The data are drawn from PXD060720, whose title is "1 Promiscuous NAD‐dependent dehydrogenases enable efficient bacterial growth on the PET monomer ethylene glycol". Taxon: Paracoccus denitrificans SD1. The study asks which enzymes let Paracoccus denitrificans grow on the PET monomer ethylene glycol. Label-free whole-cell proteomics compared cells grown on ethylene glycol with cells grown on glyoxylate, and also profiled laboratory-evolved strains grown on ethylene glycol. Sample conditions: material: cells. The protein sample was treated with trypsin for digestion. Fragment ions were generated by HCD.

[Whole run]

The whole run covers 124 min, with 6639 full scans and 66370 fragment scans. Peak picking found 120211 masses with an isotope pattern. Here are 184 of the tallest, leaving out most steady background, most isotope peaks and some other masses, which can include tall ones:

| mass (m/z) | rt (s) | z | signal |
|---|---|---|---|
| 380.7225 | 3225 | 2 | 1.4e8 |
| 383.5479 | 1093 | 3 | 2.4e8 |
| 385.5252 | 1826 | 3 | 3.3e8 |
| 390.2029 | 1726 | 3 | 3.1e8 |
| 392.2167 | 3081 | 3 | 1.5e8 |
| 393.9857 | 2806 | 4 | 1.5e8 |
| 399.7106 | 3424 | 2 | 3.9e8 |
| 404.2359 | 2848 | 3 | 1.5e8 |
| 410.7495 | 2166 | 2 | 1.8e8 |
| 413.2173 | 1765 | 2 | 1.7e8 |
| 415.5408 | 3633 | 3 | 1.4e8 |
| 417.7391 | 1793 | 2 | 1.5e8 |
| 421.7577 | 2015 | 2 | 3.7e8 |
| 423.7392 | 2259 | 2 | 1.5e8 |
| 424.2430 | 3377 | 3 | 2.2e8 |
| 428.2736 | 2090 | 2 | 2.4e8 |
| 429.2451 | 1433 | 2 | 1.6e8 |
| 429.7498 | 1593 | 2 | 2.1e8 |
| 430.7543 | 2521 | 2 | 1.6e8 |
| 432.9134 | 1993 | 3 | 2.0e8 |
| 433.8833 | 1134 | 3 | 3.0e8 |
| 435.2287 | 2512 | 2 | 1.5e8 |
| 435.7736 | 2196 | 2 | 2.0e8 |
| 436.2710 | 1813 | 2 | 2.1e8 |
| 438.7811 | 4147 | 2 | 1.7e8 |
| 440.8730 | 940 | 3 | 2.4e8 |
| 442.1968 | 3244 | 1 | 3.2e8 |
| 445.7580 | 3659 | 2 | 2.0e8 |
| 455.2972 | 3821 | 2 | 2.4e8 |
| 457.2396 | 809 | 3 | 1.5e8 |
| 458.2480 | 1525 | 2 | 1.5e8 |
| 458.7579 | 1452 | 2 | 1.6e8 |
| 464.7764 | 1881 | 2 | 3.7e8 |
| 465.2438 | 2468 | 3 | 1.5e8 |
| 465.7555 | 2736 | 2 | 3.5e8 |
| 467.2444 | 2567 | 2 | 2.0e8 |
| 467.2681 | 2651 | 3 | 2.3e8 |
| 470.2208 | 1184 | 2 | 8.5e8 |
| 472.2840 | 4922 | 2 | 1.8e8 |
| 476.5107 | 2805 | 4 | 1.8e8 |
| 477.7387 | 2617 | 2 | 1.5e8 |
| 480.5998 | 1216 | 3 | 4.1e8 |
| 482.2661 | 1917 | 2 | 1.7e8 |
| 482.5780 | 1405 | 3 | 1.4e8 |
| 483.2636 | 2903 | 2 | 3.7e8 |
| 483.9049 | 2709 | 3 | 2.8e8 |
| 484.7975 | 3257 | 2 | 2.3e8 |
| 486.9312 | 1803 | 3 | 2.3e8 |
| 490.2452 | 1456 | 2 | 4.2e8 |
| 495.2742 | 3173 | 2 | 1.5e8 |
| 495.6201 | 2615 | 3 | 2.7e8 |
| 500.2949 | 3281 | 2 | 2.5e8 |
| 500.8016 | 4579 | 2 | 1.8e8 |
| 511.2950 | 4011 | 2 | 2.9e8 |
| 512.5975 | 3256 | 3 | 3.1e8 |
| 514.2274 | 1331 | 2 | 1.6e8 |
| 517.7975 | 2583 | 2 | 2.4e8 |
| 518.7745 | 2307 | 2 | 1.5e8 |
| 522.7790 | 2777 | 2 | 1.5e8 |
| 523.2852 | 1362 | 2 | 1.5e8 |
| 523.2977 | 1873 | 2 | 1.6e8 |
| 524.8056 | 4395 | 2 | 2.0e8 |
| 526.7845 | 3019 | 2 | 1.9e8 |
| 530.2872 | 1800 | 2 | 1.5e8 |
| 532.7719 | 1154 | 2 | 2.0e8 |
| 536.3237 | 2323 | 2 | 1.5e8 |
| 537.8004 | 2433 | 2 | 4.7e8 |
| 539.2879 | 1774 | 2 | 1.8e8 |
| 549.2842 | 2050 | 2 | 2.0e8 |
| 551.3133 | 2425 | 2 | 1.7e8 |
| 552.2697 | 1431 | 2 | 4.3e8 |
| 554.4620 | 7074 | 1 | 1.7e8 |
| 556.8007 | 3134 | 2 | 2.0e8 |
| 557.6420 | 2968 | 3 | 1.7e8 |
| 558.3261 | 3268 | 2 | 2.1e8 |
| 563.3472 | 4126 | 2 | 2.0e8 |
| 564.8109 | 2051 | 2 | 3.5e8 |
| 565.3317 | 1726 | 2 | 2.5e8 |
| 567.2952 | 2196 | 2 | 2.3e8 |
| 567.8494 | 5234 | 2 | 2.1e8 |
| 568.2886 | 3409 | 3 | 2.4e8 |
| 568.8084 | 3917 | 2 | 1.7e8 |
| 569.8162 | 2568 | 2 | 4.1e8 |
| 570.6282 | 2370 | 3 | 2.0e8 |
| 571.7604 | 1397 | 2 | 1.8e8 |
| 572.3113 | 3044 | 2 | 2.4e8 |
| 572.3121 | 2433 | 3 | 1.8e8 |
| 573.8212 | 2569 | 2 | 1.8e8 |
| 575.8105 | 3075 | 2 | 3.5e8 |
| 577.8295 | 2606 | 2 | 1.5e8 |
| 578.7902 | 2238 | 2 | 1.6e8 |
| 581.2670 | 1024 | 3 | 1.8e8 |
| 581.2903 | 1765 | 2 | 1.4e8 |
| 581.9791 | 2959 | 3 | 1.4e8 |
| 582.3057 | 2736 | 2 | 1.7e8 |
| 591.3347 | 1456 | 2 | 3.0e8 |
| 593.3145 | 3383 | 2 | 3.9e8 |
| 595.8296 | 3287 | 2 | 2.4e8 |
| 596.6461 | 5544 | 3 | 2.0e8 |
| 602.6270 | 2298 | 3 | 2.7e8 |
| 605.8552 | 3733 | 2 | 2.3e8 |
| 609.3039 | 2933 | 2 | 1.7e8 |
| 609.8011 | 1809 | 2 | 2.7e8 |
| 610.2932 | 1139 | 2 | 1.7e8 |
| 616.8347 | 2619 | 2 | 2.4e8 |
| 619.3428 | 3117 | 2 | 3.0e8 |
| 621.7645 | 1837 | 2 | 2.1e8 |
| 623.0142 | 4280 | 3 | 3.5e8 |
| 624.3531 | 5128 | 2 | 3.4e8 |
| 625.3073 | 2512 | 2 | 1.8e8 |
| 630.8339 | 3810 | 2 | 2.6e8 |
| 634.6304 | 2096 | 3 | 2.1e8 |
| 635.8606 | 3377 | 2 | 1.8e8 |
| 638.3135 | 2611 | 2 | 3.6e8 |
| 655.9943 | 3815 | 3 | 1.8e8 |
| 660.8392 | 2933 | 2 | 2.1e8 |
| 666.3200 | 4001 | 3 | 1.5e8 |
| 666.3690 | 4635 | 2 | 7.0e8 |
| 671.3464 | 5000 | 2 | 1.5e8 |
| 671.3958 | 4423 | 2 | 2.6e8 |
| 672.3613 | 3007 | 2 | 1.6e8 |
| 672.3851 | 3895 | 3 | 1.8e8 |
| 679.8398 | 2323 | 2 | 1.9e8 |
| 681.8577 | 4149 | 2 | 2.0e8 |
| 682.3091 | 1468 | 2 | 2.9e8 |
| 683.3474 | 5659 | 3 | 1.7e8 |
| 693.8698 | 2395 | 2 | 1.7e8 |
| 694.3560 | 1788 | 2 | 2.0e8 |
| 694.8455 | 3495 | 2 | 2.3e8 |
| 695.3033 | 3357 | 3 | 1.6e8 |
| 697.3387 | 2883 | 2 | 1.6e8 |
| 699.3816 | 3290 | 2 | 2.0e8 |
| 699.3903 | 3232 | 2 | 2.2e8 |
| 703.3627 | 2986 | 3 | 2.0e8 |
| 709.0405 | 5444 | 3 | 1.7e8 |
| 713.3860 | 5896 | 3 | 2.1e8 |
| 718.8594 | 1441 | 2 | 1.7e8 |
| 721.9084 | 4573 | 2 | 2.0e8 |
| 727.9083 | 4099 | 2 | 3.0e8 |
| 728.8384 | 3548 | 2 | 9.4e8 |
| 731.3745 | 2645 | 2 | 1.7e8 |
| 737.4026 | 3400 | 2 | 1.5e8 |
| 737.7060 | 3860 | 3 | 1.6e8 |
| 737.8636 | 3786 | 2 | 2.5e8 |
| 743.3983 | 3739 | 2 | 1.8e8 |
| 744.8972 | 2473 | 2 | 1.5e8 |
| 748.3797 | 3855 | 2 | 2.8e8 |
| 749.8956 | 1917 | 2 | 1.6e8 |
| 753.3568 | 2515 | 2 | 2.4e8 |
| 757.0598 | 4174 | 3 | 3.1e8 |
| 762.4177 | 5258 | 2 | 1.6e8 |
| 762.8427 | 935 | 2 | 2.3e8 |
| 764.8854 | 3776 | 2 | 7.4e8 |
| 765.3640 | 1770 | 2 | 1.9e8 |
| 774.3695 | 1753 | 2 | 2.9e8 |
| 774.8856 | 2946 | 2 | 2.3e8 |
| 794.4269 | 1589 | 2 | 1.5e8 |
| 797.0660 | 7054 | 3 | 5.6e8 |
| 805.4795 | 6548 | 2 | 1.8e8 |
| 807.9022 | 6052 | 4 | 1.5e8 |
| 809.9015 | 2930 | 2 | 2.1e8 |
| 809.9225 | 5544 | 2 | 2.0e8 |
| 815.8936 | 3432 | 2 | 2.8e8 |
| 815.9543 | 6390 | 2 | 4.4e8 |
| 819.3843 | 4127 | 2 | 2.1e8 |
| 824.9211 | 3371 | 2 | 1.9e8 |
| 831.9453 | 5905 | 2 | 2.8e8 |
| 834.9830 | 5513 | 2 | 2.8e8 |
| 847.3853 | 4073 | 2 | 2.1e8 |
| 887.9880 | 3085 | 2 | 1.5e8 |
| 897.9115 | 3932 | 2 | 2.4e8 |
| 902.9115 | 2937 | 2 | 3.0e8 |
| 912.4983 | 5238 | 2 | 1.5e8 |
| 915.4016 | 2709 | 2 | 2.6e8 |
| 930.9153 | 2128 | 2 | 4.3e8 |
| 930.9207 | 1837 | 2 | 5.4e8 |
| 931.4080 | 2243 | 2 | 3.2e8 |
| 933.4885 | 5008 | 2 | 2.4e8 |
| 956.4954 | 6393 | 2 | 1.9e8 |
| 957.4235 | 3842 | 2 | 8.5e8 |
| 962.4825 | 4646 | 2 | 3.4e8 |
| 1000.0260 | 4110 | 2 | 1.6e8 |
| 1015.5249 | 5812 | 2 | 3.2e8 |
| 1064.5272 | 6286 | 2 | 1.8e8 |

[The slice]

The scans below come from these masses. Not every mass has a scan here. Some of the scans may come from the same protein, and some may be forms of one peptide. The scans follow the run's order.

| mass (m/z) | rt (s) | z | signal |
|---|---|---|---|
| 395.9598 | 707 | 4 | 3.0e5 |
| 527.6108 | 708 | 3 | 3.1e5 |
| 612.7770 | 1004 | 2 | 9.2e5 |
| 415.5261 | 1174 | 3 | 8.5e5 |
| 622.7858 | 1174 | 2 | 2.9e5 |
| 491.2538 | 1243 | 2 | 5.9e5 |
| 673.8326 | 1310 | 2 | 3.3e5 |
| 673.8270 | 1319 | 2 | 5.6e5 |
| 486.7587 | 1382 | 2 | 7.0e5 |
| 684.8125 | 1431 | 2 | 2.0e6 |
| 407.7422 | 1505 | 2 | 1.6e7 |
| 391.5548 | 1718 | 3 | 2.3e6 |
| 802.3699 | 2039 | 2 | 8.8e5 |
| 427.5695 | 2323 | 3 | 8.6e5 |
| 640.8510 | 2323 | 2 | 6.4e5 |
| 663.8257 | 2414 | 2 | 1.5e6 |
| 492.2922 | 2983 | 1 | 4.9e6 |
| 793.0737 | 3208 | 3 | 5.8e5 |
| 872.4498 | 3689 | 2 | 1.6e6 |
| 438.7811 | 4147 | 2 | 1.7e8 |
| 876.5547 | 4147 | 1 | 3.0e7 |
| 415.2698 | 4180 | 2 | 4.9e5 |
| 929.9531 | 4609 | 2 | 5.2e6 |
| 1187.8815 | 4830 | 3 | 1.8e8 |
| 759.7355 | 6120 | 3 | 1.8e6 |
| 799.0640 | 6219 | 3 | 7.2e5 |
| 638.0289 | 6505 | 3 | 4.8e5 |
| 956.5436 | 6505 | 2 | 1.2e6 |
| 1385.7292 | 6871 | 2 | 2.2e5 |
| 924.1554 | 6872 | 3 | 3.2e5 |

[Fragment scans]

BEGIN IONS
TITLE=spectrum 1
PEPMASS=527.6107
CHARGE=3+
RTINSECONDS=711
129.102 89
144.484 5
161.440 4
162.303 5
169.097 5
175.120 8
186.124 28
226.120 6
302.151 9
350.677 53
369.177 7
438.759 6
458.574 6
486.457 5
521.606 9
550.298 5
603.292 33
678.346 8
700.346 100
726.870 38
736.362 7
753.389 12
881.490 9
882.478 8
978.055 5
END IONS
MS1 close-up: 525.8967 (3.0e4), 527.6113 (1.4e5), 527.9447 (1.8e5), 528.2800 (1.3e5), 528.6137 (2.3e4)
Putative peptide: KPAEAAQGKPPMAER
Posterior probability: 90%
Lower-ranked matches: none in contention
Annotation:
- 700.35: y6
- 350.68: y6^2
- 726.87: y14^2
- 603.29: y5
- 186.12: internal GK
- 753.39: b8
- 521.61: prec-18^3
- 302.15: y5^2
- 881.49: b9
- 678.35: y13^2
- 175.12: y1
- 736.36: b8-17
- 369.18: internal PAEA
- 550.30: b6-18
- 169.10: internal PA

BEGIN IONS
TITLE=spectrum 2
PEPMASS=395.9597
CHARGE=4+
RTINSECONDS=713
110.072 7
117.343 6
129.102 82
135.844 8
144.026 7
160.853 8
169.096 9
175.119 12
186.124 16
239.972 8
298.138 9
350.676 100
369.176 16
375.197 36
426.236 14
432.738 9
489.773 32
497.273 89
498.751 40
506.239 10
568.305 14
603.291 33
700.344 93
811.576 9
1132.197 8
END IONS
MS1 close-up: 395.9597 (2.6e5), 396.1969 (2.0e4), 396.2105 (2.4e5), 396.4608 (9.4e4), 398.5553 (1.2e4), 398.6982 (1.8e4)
The same neutral mass as scan 1, at another charge and at about the same time. The peaks in common include scan 1's y1, y5, y6 and y6^2.
Putative peptide: KPAEAAQGKPPMAER
Posterior probability: 99%
Lower-ranked matches: none in contention
Annotation:
- 350.68: y6^2
- 700.34: y6
- 497.27: b5
- 498.75: y9-17^2
- 375.20: y3
- 603.29: y5
- 489.77: b10^2
- 186.12: internal GK
- 369.18: internal PAEA
- 426.24: b4
- 568.31: b6
- 175.12: y1
- 506.24: y4
- 298.14: internal PAE
- 169.10: internal PA
- 432.74: b9-17^2

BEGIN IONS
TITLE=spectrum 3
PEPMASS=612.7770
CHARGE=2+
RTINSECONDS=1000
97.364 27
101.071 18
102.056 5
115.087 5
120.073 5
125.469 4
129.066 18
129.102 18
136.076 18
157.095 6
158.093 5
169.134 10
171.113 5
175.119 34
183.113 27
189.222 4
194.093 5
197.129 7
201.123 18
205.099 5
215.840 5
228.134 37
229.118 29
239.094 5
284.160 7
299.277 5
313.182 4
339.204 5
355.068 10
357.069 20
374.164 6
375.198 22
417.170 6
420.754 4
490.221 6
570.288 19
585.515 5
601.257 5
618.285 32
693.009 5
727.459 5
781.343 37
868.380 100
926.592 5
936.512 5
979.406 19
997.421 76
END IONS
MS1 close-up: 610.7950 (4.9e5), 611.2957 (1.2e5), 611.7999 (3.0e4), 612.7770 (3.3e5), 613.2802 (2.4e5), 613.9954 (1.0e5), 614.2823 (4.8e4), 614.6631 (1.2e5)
Putative peptide: GAVESYQDAER
Posterior probability: 99%
Lower-ranked matches: none in contention
Annotation:
- 868.38: y7
- 997.42: y8
- 228.13: b3
- 781.34: y6
- 175.12: y1
- 618.29: y5
- 229.12: internal VE
- 375.20: y3
- 979.41: y8-18
- 201.12: internal VE-28
- 129.07: b2
- 101.07: a2
- 136.08: immonium Y
- 490.22: y4
- 601.26: y5-17
- 171.11: internal AV
- 158.09: y1-17
- 102.06: immonium E

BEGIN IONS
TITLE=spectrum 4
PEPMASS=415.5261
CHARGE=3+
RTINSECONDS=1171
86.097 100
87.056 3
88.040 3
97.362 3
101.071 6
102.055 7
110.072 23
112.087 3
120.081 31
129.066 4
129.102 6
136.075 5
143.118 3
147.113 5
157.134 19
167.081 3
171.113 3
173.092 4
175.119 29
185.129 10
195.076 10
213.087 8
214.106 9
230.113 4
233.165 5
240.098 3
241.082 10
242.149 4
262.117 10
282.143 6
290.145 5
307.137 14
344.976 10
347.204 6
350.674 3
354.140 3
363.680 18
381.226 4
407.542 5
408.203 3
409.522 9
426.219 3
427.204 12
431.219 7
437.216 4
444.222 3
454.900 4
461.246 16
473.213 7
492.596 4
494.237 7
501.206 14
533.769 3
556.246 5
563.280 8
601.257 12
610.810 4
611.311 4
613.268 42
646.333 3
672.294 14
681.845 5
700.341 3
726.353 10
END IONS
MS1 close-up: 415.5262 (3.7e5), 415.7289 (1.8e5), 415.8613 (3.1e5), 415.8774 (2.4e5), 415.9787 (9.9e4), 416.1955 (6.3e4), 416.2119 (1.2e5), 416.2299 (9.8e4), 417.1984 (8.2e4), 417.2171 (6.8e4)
Putative peptide: QEGGFIGEHDR
Posterior probability: 99%
Lower-ranked matches: none in contention
Annotation:
- 86.10: immonium L/I
- 613.27: y5
- 120.08: immonium F
- 175.12: y1
- 110.07: immonium H
- 363.68: y6^2
- 672.29: b7-17
- 501.21: b5-18
- 307.14: y5^2
- 427.20: y3
- 262.12: internal GGF
- 726.35: y6
- 241.08: b2-17
- 409.52: prec-18^3
- 214.11: y3^2
- 102.06: immonium E
- 494.24: y9^2
- 101.07: a1
- 290.15: y2
- 556.25: y4
- 437.22: y7^2
- 230.11: a2
- 112.09: immonium R-17
- 88.04: immonium D
- 143.12: internal IG-28
- 354.14: b4-18
- 240.10: b2-18
- 171.11: internal IG

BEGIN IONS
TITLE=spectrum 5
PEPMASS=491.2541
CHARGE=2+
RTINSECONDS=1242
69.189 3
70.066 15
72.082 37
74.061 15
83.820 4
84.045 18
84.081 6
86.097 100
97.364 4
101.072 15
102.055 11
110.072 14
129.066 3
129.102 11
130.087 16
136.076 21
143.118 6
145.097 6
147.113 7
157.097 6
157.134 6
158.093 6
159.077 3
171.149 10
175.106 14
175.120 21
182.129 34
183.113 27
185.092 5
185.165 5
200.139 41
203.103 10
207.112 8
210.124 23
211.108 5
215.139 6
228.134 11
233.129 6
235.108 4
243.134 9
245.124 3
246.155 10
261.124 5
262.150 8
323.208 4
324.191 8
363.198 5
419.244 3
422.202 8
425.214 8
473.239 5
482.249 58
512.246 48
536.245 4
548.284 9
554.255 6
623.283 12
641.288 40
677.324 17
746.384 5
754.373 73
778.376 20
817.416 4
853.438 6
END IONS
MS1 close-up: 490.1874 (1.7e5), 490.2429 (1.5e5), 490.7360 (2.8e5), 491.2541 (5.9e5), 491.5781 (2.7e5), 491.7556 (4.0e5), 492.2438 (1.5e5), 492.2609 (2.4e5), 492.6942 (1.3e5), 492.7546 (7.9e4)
Putative peptide: QVLESYSR
Posterior probability: 99%
Lower-ranked matches: none in contention
Annotation:
- 86.10: immonium L/I
- 754.37: y6
- 482.25: prec-18^2
- 512.25: y4
- 200.14: a2
- 641.29: y5
- 72.08: immonium V
- 210.12: b2-18
- 175.12: y1
- 136.08: immonium Y
- 84.05: immonium E-18
- 101.07: a1
- 623.28: y5-18
- 102.06: immonium E
- 228.13: b2
- 243.13: internal LE
- 262.15: y2
- 324.19: b3-17
- 425.21: y3
- 158.09: y1-17
- 215.14: internal LE-28
- 853.44: y7
- 211.11: b2-17
- 323.21: b3-18
- 245.12: y2-17

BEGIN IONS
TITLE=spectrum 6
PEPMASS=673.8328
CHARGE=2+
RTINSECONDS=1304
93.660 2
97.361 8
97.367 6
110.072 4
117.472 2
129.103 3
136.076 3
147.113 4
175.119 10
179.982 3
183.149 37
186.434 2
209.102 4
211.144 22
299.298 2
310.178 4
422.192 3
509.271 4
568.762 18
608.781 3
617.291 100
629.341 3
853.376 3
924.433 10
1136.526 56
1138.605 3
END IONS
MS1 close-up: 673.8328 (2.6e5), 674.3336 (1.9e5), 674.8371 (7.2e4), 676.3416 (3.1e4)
Putative peptide: LPPDATNEQAYK
Posterior probability: 99%
Lower-ranked matches: none in contention
Annotation:
- 617.29: y11^2
- 1136.53: y10
- 183.15: a2
- 211.14: b2
- 568.76: y10^2
- 924.43: y8
- 147.11: y1
- 509.27: y4
- 310.18: y2
- 136.08: immonium Y
- 129.10: y1-18
- 608.78: y11-17^2

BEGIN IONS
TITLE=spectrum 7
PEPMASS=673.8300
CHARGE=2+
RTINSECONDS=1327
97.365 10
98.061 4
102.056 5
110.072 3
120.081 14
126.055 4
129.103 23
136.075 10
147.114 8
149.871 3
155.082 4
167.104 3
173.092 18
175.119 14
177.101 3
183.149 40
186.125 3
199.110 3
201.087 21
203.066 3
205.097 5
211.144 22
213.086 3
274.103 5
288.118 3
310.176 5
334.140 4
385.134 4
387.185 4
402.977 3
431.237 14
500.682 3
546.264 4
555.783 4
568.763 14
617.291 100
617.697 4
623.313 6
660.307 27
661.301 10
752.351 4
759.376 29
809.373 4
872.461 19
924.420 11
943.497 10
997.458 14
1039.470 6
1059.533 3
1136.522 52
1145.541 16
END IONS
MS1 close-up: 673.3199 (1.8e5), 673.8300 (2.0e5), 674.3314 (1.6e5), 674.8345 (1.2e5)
The same precursor as scan 6 and at about the same time. The peaks in common include that scan's b2, y1, y2, y10, y10^2 and y11^2.
Putative peptide: LPPDATNEQAYK
Posterior probability: 98%
Lower-ranked matches: none in contention
Annotation:
- 617.29: y11^2
- 1136.52: y10
- 183.15: a2
- 129.10: y1-18
- 211.14: b2
- 173.09: internal AT
- 568.76: y10^2
- 136.08: immonium Y
- 147.11: y1
- 1039.47: y9
- 102.06: immonium E
- 310.18: y2
- 155.08: internal AT-18
- 752.35: y6
- 288.12: internal DAT
- 213.09: internal PD

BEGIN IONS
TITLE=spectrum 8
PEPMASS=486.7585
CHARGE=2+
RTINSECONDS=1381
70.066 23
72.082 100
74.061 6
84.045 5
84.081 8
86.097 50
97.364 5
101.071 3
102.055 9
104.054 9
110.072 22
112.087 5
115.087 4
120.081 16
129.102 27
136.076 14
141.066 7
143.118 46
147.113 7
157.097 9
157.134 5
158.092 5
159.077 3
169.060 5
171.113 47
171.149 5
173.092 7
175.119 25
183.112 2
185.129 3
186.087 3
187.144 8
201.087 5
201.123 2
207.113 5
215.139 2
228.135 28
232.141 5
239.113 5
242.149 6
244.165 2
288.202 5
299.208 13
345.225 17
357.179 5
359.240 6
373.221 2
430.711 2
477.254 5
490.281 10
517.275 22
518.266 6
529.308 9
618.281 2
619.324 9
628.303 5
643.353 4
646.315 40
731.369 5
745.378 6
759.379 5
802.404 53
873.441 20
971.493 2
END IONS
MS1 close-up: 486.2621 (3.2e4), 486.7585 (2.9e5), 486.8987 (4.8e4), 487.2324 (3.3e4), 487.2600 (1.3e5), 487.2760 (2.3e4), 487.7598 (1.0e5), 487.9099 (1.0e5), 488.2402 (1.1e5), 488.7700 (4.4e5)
Putative peptide: VAGVEGDIGR
Posterior probability: 99%
Lower-ranked matches: none in contention
Annotation:
- 72.08: immonium V
- 802.40: y8
- 86.10: immonium L/I
- 171.11: b2
- 143.12: a2
- 646.32: y6
- 228.14: b3
- 129.10: internal GV-28
- 175.12: y1
- 517.28: y5
- 873.44: y9
- 345.23: y3
- 157.10: internal GV
- 102.06: immonium E
- 745.38: y7
- 112.09: immonium R-17
- 158.09: y1-17
- 84.05: immonium E-18
- 357.18: internal AGVE
- 232.14: y2

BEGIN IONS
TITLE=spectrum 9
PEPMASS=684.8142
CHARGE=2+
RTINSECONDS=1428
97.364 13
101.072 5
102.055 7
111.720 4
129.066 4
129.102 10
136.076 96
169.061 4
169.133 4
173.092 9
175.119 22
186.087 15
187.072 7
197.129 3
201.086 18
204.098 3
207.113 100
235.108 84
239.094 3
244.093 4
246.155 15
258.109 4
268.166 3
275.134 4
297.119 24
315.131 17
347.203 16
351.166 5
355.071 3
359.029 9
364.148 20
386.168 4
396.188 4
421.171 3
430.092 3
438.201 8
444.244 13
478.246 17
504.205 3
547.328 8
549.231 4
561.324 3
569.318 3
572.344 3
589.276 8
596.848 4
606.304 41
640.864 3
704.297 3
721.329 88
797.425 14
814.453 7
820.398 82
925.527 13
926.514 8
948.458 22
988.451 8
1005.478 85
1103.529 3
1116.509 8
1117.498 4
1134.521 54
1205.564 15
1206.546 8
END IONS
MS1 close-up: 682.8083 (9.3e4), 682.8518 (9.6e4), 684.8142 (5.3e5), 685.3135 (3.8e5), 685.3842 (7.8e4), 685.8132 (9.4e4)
Putative peptide: YAEGQVDQMTAR
Posterior probability: 99%
Lower-ranked matches: none in contention
Annotation:
- 207.11: a2
- 136.08: immonium Y
- 721.33: y6
- 1005.48: y9
- 235.11: b2
- 820.40: y7
- 1134.52: y10
- 606.30: y5
- 297.12: internal EGQ-18
- 175.12: y1
- 948.46: y8
- 364.15: b3
- 201.09: internal AE
- 478.25: y4
- 315.13: internal EGQ
- 347.20: y3
- 1205.56: y11
- 246.16: y2
- 186.09: internal GQ
- 173.09: internal TA
- 988.45: y9-17
- 589.28: y5-17
- 1116.51: y10-18
- 102.06: immonium E
- 187.07: internal EG
- 101.07: immonium Q
- 258.11: internal AEG
- 1117.50: y10-17
- 169.06: internal EG-18
- 549.23: b5
- 244.09: internal DQ
- 386.17: internal AEGQ
- 421.17: b4
- 704.30: y6-17

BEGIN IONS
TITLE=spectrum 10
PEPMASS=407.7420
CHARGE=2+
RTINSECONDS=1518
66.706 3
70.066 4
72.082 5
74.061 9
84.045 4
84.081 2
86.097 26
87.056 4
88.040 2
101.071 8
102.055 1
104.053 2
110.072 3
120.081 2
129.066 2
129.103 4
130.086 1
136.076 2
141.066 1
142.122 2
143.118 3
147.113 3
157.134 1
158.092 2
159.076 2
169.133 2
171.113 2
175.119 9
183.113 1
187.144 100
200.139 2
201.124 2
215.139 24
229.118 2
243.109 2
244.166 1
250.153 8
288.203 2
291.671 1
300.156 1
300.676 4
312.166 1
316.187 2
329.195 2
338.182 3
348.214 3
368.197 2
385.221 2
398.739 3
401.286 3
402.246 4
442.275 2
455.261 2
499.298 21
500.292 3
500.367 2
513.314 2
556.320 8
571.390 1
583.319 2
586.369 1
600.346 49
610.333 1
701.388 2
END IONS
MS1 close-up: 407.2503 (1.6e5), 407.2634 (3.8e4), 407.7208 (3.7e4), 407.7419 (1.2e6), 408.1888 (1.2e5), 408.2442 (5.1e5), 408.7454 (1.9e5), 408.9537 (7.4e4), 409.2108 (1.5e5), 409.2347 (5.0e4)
Putative peptide: TITPNIR
Posterior probability: 75%
Lower-ranked matches: none in contention
Annotation:
- 187.14: a2
- 600.35: y5
- 86.10: immonium L/I
- 215.14: b2
- 499.30: y4
- 175.12: y1
- 74.06: a1
- 250.15: y4^2
- 300.68: y5^2
- 70.07: immonium P
- 87.06: immonium N
- 402.25: y3
- 398.74: prec-18^2
- 348.21: y6-18^2
- 316.19: b3
- 158.09: y1-17
- 288.20: y2
- 583.32: y5-17
- 385.22: y3-17
- 291.67: y5-18^2

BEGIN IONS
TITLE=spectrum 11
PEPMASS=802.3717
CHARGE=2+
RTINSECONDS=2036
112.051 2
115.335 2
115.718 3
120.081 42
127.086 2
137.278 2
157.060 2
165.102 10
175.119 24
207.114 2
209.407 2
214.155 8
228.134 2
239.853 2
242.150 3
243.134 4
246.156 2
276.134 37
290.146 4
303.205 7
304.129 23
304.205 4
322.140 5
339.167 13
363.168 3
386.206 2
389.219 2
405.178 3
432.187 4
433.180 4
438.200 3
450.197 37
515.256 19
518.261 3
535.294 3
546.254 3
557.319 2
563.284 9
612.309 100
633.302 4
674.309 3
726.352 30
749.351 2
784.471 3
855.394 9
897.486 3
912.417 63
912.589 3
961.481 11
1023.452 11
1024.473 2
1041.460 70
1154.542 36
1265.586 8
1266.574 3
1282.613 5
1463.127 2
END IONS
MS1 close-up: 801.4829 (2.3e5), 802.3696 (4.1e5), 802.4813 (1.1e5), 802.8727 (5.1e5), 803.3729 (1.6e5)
Putative peptide: SSFQIEGENPPQDR
Posterior probability: 99%
Lower-ranked matches: none in contention
Annotation:
- 612.31: y5
- 1041.46: y9
- 912.42: y8
- 120.08: immonium F
- 276.13: internal FQ
- 450.20: b4
- 1154.54: y10
- 726.35: y6
- 175.12: y1
- 304.13: b3-18
- 515.26: y4
- 1023.45: y9-18
- 563.28: b5
- 855.39: y7
- 1265.59: y11-17
- 214.16: internal QI-28
- 322.14: b3
- 1282.61: y11
- 243.13: internal IE
- 290.15: y2
- 432.19: b4-18
- 674.31: b6-18
- 546.25: b5-17
- 518.26: internal FQIE
- 363.17: internal SFQ
- 242.15: internal QI
- 438.20: internal ENPP
- 389.22: internal FQI
- 749.35: b7
- 157.06: b2-18

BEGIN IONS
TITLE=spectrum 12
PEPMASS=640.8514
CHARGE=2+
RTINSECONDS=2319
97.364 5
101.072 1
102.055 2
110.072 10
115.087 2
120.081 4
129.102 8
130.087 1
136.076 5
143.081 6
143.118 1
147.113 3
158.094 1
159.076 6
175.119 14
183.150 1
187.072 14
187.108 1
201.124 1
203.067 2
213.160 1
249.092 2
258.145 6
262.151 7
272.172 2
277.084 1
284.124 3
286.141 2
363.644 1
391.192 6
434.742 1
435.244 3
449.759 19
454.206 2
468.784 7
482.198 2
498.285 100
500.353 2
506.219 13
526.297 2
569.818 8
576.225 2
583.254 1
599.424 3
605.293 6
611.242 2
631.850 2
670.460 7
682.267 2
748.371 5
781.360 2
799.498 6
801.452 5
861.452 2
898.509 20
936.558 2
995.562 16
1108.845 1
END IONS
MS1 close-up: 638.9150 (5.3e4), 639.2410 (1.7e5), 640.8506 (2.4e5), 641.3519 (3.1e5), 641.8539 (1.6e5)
Putative peptide: AASDHEAVVLLR
Posterior probability: 99%
Lower-ranked matches: none in contention
Annotation:
- 175.12: y1
- 110.07: immonium H
- 569.82: y10^2
- 670.46: y6
- 468.78: y8^2
- 799.50: y7
- 143.08: b2
- 599.42: y5
- 611.24: b6
- 526.30: y9^2
- 454.21: a5
- 102.06: immonium E
- 631.85: prec-18^2
- 115.09: a2
- 682.27: b7
- 936.56: y8
- 500.35: y4
- 482.20: b5
- 158.09: y1-17

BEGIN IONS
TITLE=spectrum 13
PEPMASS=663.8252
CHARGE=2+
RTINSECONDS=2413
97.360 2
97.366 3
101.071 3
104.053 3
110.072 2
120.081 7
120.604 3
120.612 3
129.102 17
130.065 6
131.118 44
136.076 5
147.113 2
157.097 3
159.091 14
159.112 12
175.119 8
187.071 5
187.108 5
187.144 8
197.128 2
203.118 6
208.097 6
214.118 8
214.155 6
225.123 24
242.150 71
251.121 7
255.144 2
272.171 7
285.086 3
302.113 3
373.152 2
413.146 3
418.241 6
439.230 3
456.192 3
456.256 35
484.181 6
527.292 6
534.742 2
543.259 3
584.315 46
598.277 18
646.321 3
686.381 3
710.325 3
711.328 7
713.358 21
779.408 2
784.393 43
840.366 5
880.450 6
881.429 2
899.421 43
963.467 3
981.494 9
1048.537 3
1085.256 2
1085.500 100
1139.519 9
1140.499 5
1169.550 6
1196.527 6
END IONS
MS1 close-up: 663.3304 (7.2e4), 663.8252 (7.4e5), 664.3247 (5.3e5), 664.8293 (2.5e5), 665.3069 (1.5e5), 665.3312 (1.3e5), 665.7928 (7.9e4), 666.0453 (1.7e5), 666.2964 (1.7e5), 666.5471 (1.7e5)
Putative peptide: LQWDAEGAPSPR
Posterior probability: 99%
Lower-ranked matches: none in contention
Annotation:
- 1085.50: y10
- 242.15: b2
- 584.32: y6
- 784.39: y8
- 899.42: y9
- 456.26: y4
- 225.12: b2-17
- 713.36: y7
- 598.28: y11-18^2
- 159.09: immonium W
- 175.12: y1
- 272.17: y2
- 527.29: y5
- 1196.53: y11-17
- 214.16: a2
- 187.07: internal DA
- 302.11: internal WD
- 543.26: b4
- 439.23: y4-17
- 101.07: immonium Q
- 534.74: y10-17^2
- 373.15: internal WDA
- 255.14: y2-17

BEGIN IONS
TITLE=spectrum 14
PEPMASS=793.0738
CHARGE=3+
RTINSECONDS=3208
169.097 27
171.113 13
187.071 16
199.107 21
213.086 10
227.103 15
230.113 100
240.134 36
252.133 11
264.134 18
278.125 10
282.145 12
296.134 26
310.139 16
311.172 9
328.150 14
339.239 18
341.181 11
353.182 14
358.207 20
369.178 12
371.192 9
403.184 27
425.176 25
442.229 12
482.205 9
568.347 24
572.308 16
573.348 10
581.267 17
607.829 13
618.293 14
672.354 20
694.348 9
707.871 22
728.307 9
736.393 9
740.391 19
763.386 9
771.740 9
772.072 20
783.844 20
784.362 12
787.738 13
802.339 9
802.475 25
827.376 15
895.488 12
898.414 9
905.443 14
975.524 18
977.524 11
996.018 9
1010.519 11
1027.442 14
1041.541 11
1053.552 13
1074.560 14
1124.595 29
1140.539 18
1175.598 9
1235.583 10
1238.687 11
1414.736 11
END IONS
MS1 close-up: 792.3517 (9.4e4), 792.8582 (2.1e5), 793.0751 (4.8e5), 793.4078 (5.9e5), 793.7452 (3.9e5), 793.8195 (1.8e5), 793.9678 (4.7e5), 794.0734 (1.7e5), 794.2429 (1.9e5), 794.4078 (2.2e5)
Putative peptide: no confident match

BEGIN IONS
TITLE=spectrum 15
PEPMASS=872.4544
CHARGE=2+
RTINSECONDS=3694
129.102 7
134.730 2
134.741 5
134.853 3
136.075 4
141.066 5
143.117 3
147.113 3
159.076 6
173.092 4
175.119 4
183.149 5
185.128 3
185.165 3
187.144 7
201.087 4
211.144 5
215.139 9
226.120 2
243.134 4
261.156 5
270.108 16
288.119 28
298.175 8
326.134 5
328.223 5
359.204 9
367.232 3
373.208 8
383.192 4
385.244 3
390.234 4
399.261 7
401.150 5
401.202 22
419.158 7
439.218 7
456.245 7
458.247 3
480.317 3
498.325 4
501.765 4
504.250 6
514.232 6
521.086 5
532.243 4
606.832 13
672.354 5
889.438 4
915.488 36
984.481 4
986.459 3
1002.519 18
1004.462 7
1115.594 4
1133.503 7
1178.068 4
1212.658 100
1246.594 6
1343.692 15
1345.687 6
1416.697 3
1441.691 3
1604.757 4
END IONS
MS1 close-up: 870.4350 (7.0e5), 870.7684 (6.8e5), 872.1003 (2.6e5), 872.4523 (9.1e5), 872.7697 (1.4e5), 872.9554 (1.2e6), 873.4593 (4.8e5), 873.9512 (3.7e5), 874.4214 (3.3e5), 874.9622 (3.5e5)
Putative peptide: GTEIMPLSPGTTSLPSR
Posterior probability: 99%
Lower-ranked matches: none in contention
Annotation:
- 1212.66: y12
- 915.49: y9
- 288.12: b3
- 401.20: b4
- 1002.52: y10
- 270.11: b3-18
- 1343.69: y13
- 606.83: y12^2
- 215.14: internal EI-28
- 359.20: y3
- 298.18: internal PLS
- 373.21: a4
- 159.08: b2
- 504.25: a5
- 514.23: b5-18
- 141.07: b2-18
- 183.15: internal PL-28
- 672.35: y13^2
- 211.14: internal PL
- 243.13: internal EI
- 175.12: y1
- 532.24: b5
- 383.19: b4-18
- 1115.59: y11
- 501.77: y10^2
- 458.25: y9^2

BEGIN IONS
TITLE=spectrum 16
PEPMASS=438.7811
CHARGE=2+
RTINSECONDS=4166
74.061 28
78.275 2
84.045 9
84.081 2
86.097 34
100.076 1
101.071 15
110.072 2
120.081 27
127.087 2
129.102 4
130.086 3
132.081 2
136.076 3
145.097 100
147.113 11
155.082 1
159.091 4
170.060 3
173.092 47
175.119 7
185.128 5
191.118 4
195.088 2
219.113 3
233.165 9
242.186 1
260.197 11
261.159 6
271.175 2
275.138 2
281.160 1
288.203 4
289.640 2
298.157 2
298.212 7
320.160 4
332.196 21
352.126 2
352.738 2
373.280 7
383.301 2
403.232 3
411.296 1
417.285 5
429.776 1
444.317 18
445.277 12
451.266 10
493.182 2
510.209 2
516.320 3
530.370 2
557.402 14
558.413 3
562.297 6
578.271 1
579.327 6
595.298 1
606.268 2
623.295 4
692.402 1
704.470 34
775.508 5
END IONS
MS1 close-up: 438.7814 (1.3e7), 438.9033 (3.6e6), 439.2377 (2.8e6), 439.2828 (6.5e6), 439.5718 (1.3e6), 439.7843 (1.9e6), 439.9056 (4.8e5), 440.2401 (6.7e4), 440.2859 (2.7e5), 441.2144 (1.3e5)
Putative peptide: TAFIALIK
Posterior probability: 90%
Lower-ranked matches: none in contention
Annotation:
- 145.10: a2
- 173.09: b2
- 86.10: immonium L/I
- 704.47: y6
- 74.06: a1
- 120.08: immonium F
- 332.20: internal AFI
- 444.32: y4
- 557.40: y5
- 445.28: internal FIAL
- 260.20: y2
- 147.11: y1
- 233.17: internal FI-28
- 373.28: y3
- 298.21: internal IAL
- 261.16: internal FI
- 775.51: y7
- 185.13: internal IA
- 129.10: y1-18
- 320.16: b3
- 191.12: internal AF-28
- 130.09: y1-17
- 403.23: internal AFIA
- 219.11: internal AF
- 84.08: immonium K-17
- 352.74: y6^2
- 411.30: internal IALI
- 155.08: b2-18
- 242.19: y2-18
- 429.78: prec-18^2
Apparently also in the isolation window: WEHGLLQYLR (3+), giving y1 175.12, y2 288.20, y3 451.27, b4 510.21, y4 579.33, b5 623.30

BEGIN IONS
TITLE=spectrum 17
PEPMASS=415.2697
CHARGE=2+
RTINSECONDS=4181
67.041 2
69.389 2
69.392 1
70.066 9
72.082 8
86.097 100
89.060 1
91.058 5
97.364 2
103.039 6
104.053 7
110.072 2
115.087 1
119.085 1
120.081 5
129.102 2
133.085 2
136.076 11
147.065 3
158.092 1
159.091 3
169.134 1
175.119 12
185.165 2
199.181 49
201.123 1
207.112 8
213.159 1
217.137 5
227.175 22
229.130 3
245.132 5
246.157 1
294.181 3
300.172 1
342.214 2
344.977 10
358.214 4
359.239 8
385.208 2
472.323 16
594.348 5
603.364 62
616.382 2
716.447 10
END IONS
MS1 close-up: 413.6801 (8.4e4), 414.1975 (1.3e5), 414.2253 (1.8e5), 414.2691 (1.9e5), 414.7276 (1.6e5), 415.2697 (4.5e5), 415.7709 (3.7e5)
Putative peptide: LLMLLAR
Posterior probability: 99%
Lower-ranked matches: none in contention
Annotation:
- 86.10: immonium L/I
- 603.36: y5
- 199.18: a2
- 227.18: b2
- 472.32: y4
- 175.12: y1
- 716.45: y6
- 359.24: y3
- 104.05: immonium M
- 245.13: internal LM
- 217.14: internal LM-28
- 358.21: b3
- 229.13: y2-17
- 342.21: y3-17
- 246.16: y2
- 158.09: y1-17

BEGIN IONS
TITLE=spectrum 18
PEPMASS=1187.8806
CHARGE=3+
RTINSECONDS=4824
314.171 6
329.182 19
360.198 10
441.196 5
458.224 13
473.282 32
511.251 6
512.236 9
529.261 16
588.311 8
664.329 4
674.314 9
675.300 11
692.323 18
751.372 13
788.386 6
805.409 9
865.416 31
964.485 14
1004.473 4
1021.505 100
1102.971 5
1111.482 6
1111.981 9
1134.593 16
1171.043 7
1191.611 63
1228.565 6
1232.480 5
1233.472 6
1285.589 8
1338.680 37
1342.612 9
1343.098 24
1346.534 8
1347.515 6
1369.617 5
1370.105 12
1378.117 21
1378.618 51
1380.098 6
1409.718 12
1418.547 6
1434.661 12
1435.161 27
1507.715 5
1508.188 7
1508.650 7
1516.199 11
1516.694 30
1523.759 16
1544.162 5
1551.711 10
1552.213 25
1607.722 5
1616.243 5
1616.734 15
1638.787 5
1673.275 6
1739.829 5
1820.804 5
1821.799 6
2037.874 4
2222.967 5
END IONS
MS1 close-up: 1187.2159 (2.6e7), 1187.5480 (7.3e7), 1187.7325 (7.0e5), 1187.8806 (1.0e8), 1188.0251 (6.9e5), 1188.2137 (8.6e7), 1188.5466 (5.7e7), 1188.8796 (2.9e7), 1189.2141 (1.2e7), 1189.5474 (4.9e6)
Putative peptide: none found
Part of the spectrum fits: TNLEAYIANNDRDSNETDNAFGIGVNYDLGGAR (3+), giving b3 329.18, y4 360.20, b4 458.22, y5 473.28, b5 529.26, y6 588.31, b6 692.32, y7 751.37, b7 805.41, y8 865.42, y9 964.49, y10 1021.51, y11 1134.59, y12 1191.61, y13 1338.68, y14 1409.72, y15 1523.76, y16 1638.79, y17 1739.83, b16 1820.80

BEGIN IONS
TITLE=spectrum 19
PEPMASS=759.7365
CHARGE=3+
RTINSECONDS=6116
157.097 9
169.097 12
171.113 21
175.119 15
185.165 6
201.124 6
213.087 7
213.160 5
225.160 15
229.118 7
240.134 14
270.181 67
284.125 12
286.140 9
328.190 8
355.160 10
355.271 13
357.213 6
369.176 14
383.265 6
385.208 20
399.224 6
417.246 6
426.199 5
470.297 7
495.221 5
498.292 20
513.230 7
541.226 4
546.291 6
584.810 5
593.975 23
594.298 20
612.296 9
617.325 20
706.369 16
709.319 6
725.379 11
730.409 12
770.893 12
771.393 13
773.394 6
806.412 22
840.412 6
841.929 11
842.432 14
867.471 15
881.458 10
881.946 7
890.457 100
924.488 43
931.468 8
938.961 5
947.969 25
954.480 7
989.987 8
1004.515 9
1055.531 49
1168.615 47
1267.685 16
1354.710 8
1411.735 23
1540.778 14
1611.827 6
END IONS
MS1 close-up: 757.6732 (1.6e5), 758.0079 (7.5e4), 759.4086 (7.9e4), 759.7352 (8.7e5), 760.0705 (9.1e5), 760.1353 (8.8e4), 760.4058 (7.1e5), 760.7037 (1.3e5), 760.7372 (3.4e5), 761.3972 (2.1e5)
Putative peptide: LGVLDPAAEGSVIMGHIAELER
Posterior probability: 99%
Lower-ranked matches: none in contention
Annotation:
- 890.46: y17^2
- 270.18: b3
- 1055.53: y9
- 1168.62: y10
- 924.49: y8
- 947.97: y18^2
- 1411.74: y13
- 806.41: y15^2
- 171.11: b2
- 617.33: y5
- 385.21: internal GVLD
- 498.29: b5
- 706.37: y13^2
- 1267.69: y11
- 175.12: y1
- 867.47: y7
- 369.18: internal PAAE
- 842.43: y16^2 iso1
- 240.13: internal PAA
- 1540.78: y14
- 771.39: y14^2 iso1
- 355.27: a4
- 730.41: y6
- 169.10: internal PA
- 284.13: internal DPA
- 770.89: y14^2
- 841.93: y16^2
- 355.16: internal DPAA
- 881.46: y17-18^2
- 157.10: internal GV
- 1004.52: y19^2
- 1354.71: y12
- 470.30: a5
- 513.23: internal PAAEGS
- 229.12: internal LD
- 881.95: y17-17^2
- 213.09: internal DP
- 417.25: y3
- 357.21: internal GSVI
- 201.12: internal LD-28
- 185.17: internal VL-28
- 546.29: y4
- 1611.83: y15
- 383.27: b4
- 213.16: internal VL
- 938.96: y18-18^2
- 584.81: y10^2
- 426.20: internal PAAEG

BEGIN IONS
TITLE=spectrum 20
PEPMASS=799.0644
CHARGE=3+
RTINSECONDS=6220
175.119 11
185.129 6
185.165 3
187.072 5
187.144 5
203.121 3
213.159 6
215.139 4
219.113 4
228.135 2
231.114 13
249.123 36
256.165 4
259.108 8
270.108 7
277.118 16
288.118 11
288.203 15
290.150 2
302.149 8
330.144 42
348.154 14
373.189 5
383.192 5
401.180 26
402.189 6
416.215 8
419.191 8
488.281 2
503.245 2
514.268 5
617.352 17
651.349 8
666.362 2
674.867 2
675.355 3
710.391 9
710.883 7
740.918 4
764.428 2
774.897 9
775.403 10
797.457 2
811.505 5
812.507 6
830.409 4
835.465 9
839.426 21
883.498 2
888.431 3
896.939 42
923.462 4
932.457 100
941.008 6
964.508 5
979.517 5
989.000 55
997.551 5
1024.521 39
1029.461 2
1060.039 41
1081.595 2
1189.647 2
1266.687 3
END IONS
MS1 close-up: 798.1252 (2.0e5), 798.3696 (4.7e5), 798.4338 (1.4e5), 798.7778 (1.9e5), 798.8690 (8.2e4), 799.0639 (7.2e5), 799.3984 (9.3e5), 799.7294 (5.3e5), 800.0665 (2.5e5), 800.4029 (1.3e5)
Putative peptide: EFAALADEEADRIEAIYAELR
Posterior probability: 99%
Lower-ranked matches: none in contention
Annotation:
- 932.46: y16^2
- 989.00: y17^2
- 896.94: y15^2
- 330.14: b3-18
- 1060.04: y19^2
- 1024.52: y18^2
- 249.12: a2
- 401.18: b4-18
- 839.43: y14^2
- 617.35: y10^2
- 277.12: b2
- 288.20: y2
- 348.15: b3
- 175.12: y1
- 775.40: y13^2 iso1
- 710.39: y12^2
- 774.90: y13^2
- 835.47: y7
- 419.19: b4
- 651.35: y5
- 259.11: b2-18
- 185.13: internal AL
- 964.51: y8
- 514.27: b5-18
- 187.07: internal AD
- 923.46: y16-18^2
- 256.17: internal AAL
- 830.41: y14-18^2
- 219.11: internal FA
- 888.43: y15-17^2
- 666.36: y11-17^2
- 674.87: y11^2
- 488.28: y4
- 764.43: y6
- 1029.46: b10-18
- 290.15: internal FAA

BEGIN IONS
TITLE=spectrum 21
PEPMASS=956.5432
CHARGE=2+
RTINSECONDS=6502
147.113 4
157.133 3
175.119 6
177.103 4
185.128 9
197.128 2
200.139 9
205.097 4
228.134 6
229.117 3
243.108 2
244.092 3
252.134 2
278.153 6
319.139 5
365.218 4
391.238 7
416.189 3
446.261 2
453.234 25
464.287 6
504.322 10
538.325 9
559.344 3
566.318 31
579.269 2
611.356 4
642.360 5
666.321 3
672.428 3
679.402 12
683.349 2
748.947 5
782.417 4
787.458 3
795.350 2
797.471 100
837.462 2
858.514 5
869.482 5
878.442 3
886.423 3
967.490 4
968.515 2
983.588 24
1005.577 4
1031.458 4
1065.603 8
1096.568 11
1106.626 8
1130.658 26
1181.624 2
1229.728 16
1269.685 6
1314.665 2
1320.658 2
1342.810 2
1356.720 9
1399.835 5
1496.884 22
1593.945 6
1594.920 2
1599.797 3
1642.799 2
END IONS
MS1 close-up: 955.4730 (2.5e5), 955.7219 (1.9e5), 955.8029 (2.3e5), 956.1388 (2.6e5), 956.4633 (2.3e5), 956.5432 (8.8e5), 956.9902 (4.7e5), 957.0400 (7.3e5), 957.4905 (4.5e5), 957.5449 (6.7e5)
Putative peptide: GFNPPGLVFPVSAVILER
Posterior probability: 90%
Lower-ranked matches: none in contention
Annotation:
- 797.47: y15^2
- 1130.66: y10
- 983.59: y9
- 1496.88: y14
- 1229.73: y11
- 175.12: y1
- 464.29: internal PPGLV
- 1593.95: y15
- 319.14: b3
- 1399.84: y13
- 748.95: y14^2
- 205.10: b2
- 365.22: internal PPGL
- 177.10: a2
- 782.42: b8
- 611.36: internal PPGLVF
- 666.32: b7-17
- 416.19: b4
- 787.46: y7
- 1342.81: y12
- 683.35: b7
- 197.13: internal PV
- 252.13: internal PPG
Apparently also in the isolation window: NITEYGAFVDLGGVDGLLHVTDM(ox)AWR (3+), giving b2 228.13, y4 579.27, y6 795.35, y11 1314.67, y15 1642.80

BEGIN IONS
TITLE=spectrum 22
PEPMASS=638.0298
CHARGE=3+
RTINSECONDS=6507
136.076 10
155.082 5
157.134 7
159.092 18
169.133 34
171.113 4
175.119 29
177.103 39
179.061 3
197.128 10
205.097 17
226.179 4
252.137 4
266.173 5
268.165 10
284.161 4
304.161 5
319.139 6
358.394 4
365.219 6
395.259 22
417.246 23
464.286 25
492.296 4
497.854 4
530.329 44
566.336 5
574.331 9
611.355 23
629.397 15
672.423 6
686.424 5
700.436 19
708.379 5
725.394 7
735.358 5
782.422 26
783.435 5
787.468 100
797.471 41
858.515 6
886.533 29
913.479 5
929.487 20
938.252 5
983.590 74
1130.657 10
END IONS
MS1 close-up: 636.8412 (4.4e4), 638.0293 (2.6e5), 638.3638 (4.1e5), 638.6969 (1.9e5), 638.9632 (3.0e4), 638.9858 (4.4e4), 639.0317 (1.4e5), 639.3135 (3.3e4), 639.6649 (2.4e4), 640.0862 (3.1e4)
The same neutral mass as scan 21, in a different charge state and at about the same time. The peaks in common include scan 21's b2, b3, b8, y1, y7, y9, y10 and y15^2.
Putative peptide: GFNPPGLVFPVSAVILER
Posterior probability: 99%
Lower-ranked matches: none in contention
Annotation:
- 787.47: y7
- 983.59: y9
- 530.33: y4
- 797.47: y15^2
- 177.10: a2
- 169.13: internal PV-28
- 886.53: y8
- 175.12: y1
- 782.42: b8
- 464.29: internal PPGLV
- 611.36: internal PPGLVF
- 417.25: y3
- 929.49: b9
- 700.44: y6
- 205.10: b2
- 629.40: y5
- 268.17: internal PGL
- 197.13: internal PV
- 1130.66: y10
- 365.22: internal PPGL
- 319.14: b3
- 304.16: y2
- 155.08: internal PG
- 252.14: internal PPG
- 492.30: y9^2
- 171.11: internal GL
- 284.16: internal PVS

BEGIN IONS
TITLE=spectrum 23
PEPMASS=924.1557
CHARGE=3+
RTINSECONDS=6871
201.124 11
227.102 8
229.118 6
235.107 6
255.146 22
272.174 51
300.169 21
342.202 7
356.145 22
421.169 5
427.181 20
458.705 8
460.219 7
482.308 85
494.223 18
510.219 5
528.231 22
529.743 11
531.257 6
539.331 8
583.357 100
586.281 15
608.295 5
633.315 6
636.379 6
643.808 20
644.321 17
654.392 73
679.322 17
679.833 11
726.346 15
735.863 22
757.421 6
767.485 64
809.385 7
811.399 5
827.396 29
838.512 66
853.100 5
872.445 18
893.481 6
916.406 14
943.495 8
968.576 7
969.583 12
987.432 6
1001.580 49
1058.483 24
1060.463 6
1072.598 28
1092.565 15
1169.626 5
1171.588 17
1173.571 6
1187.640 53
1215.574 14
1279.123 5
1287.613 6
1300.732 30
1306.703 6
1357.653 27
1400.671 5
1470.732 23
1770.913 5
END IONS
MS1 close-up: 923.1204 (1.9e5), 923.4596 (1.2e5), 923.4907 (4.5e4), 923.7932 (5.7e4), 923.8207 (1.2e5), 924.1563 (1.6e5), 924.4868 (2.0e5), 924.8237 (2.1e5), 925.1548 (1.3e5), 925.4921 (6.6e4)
Putative peptide: WLPEEATPAGYAALIDAYALATPLPR
Posterior probability: 99%
Lower-ranked matches: none in contention
Annotation:
- 583.36: y5
- 482.31: y4
- 654.39: y6
- 838.51: y8
- 767.49: y7
- 1187.64: y11
- 272.17: y2
- 1001.58: y9
- 1300.73: y12
- 827.40: b7
- 1072.60: y10
- 1357.65: b13
- 1470.73: b14
- 356.15: internal PEE
- 528.23: internal PEEAT
- 255.15: y2-17
- 300.17: b2
- 427.18: internal PEEA
- 726.35: b6
- 1215.57: b11
- 201.12: internal ID-28
- 227.10: internal PE
- 809.39: b7-18
- 342.20: internal LID
- 460.22: internal PAGYA
- 229.12: internal ID
- 531.26: internal PAGYAA
- 235.11: internal YA
- 636.38: y6-18
- 1169.63: y11-18
- 421.17: internal DAYA

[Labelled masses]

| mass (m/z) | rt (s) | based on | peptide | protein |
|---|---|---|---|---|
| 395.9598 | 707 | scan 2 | KPAEAAQGKPPMAER | Capsule polysaccharide export protein-like protein (A1B1E5) |
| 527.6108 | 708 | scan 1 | KPAEAAQGKPPMAER | Capsule polysaccharide export protein-like protein (A1B1E5) |
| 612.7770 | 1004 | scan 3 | GAVESYQDAER | Capsule polysaccharide export protein-like protein (A1B1E5) |
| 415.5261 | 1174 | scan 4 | QEGGFIGEHDR | Filamentation induced by cAMP protein Fic (A1B290) |
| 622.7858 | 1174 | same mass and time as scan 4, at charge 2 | QEGGFIGEHDR | Filamentation induced by cAMP protein Fic (A1B290) |
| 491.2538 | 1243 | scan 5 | QVLESYSR | Filamentation induced by cAMP protein Fic (A1B290) |
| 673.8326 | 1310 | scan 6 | LPPDATNEQAYK | Capsule polysaccharide export protein-like protein (A1B1E5) |
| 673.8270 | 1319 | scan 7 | LPPDATNEQAYK | Capsule polysaccharide export protein-like protein (A1B1E5) |
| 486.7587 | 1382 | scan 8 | VAGVEGDIGR | Capsule polysaccharide export protein-like protein (A1B1E5) |
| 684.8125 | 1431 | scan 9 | YAEGQVDQMTAR | Capsule polysaccharide export protein-like protein (A1B1E5) |
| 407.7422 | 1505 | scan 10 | TITPNIR (uncertain) | YjbH domain-containing protein (A1B9K4), if the peptide is right |
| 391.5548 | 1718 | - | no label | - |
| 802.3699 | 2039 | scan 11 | SSFQIEGENPPQDR | Filamentation induced by cAMP protein Fic (A1B290) |
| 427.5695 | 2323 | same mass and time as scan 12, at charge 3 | AASDHEAVVLLR | Capsule polysaccharide export protein-like protein (A1B1E5) |
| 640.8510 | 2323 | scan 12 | AASDHEAVVLLR | Capsule polysaccharide export protein-like protein (A1B1E5) |
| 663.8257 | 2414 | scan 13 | LQWDAEGAPSPR | Filamentation induced by cAMP protein Fic (A1B290) |
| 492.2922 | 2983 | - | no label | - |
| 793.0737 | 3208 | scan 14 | no label | - |
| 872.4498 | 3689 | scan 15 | GTEIMPLSPGTTSLPSR | Capsule polysaccharide export protein-like protein (A1B1E5) |
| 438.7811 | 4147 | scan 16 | TAFIALIK | rplB |
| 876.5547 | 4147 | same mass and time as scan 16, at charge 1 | TAFIALIK | rplB |
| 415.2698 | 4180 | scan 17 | LLMLLAR | Capsule polysaccharide export protein-like protein (A1B1E5) |
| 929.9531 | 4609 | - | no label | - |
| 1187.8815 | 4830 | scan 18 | no label | - |
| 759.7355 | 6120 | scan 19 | LGVLDPAAEGSVIMGHIAELER | Capsule polysaccharide export protein-like protein (A1B1E5) |
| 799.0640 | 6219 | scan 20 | EFAALADEEADRIEAIYAELR | Filamentation induced by cAMP protein Fic (A1B290) |
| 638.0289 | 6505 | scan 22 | GFNPPGLVFPVSAVILER | Filamentation induced by cAMP protein Fic (A1B290) |
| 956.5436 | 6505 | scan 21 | GFNPPGLVFPVSAVILER | Filamentation induced by cAMP protein Fic (A1B290) |
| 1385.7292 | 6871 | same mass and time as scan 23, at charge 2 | WLPEEATPAGYAALIDAYALATPLPR | Filamentation induced by cAMP protein Fic (A1B290) |
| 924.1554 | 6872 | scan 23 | WLPEEATPAGYAALIDAYALATPLPR | Filamentation induced by cAMP protein Fic (A1B290) |

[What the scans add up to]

- Scans 1, 2, 3, 6, 7, 8, 9, 12, 15, 17 and 19: 9 peptides of Capsule polysaccharide export protein-like protein (Pden_1234, A1B1E5). These scans cover residues 73-87, 115-126, 175-191, 218-224, 319-330, 369-380, 388-398, 414-435 and 458-467 of its 579 residues.
- Scans 4, 5, 11, 13, 20, 21, 22 and 23: 7 peptides of Filamentation induced by cAMP protein Fic (Pden_1534, A1B290). These scans cover residues 43-68, 174-185, 246-259, 300-310, 384-401, 407-414 and 514-534 of its 537 residues.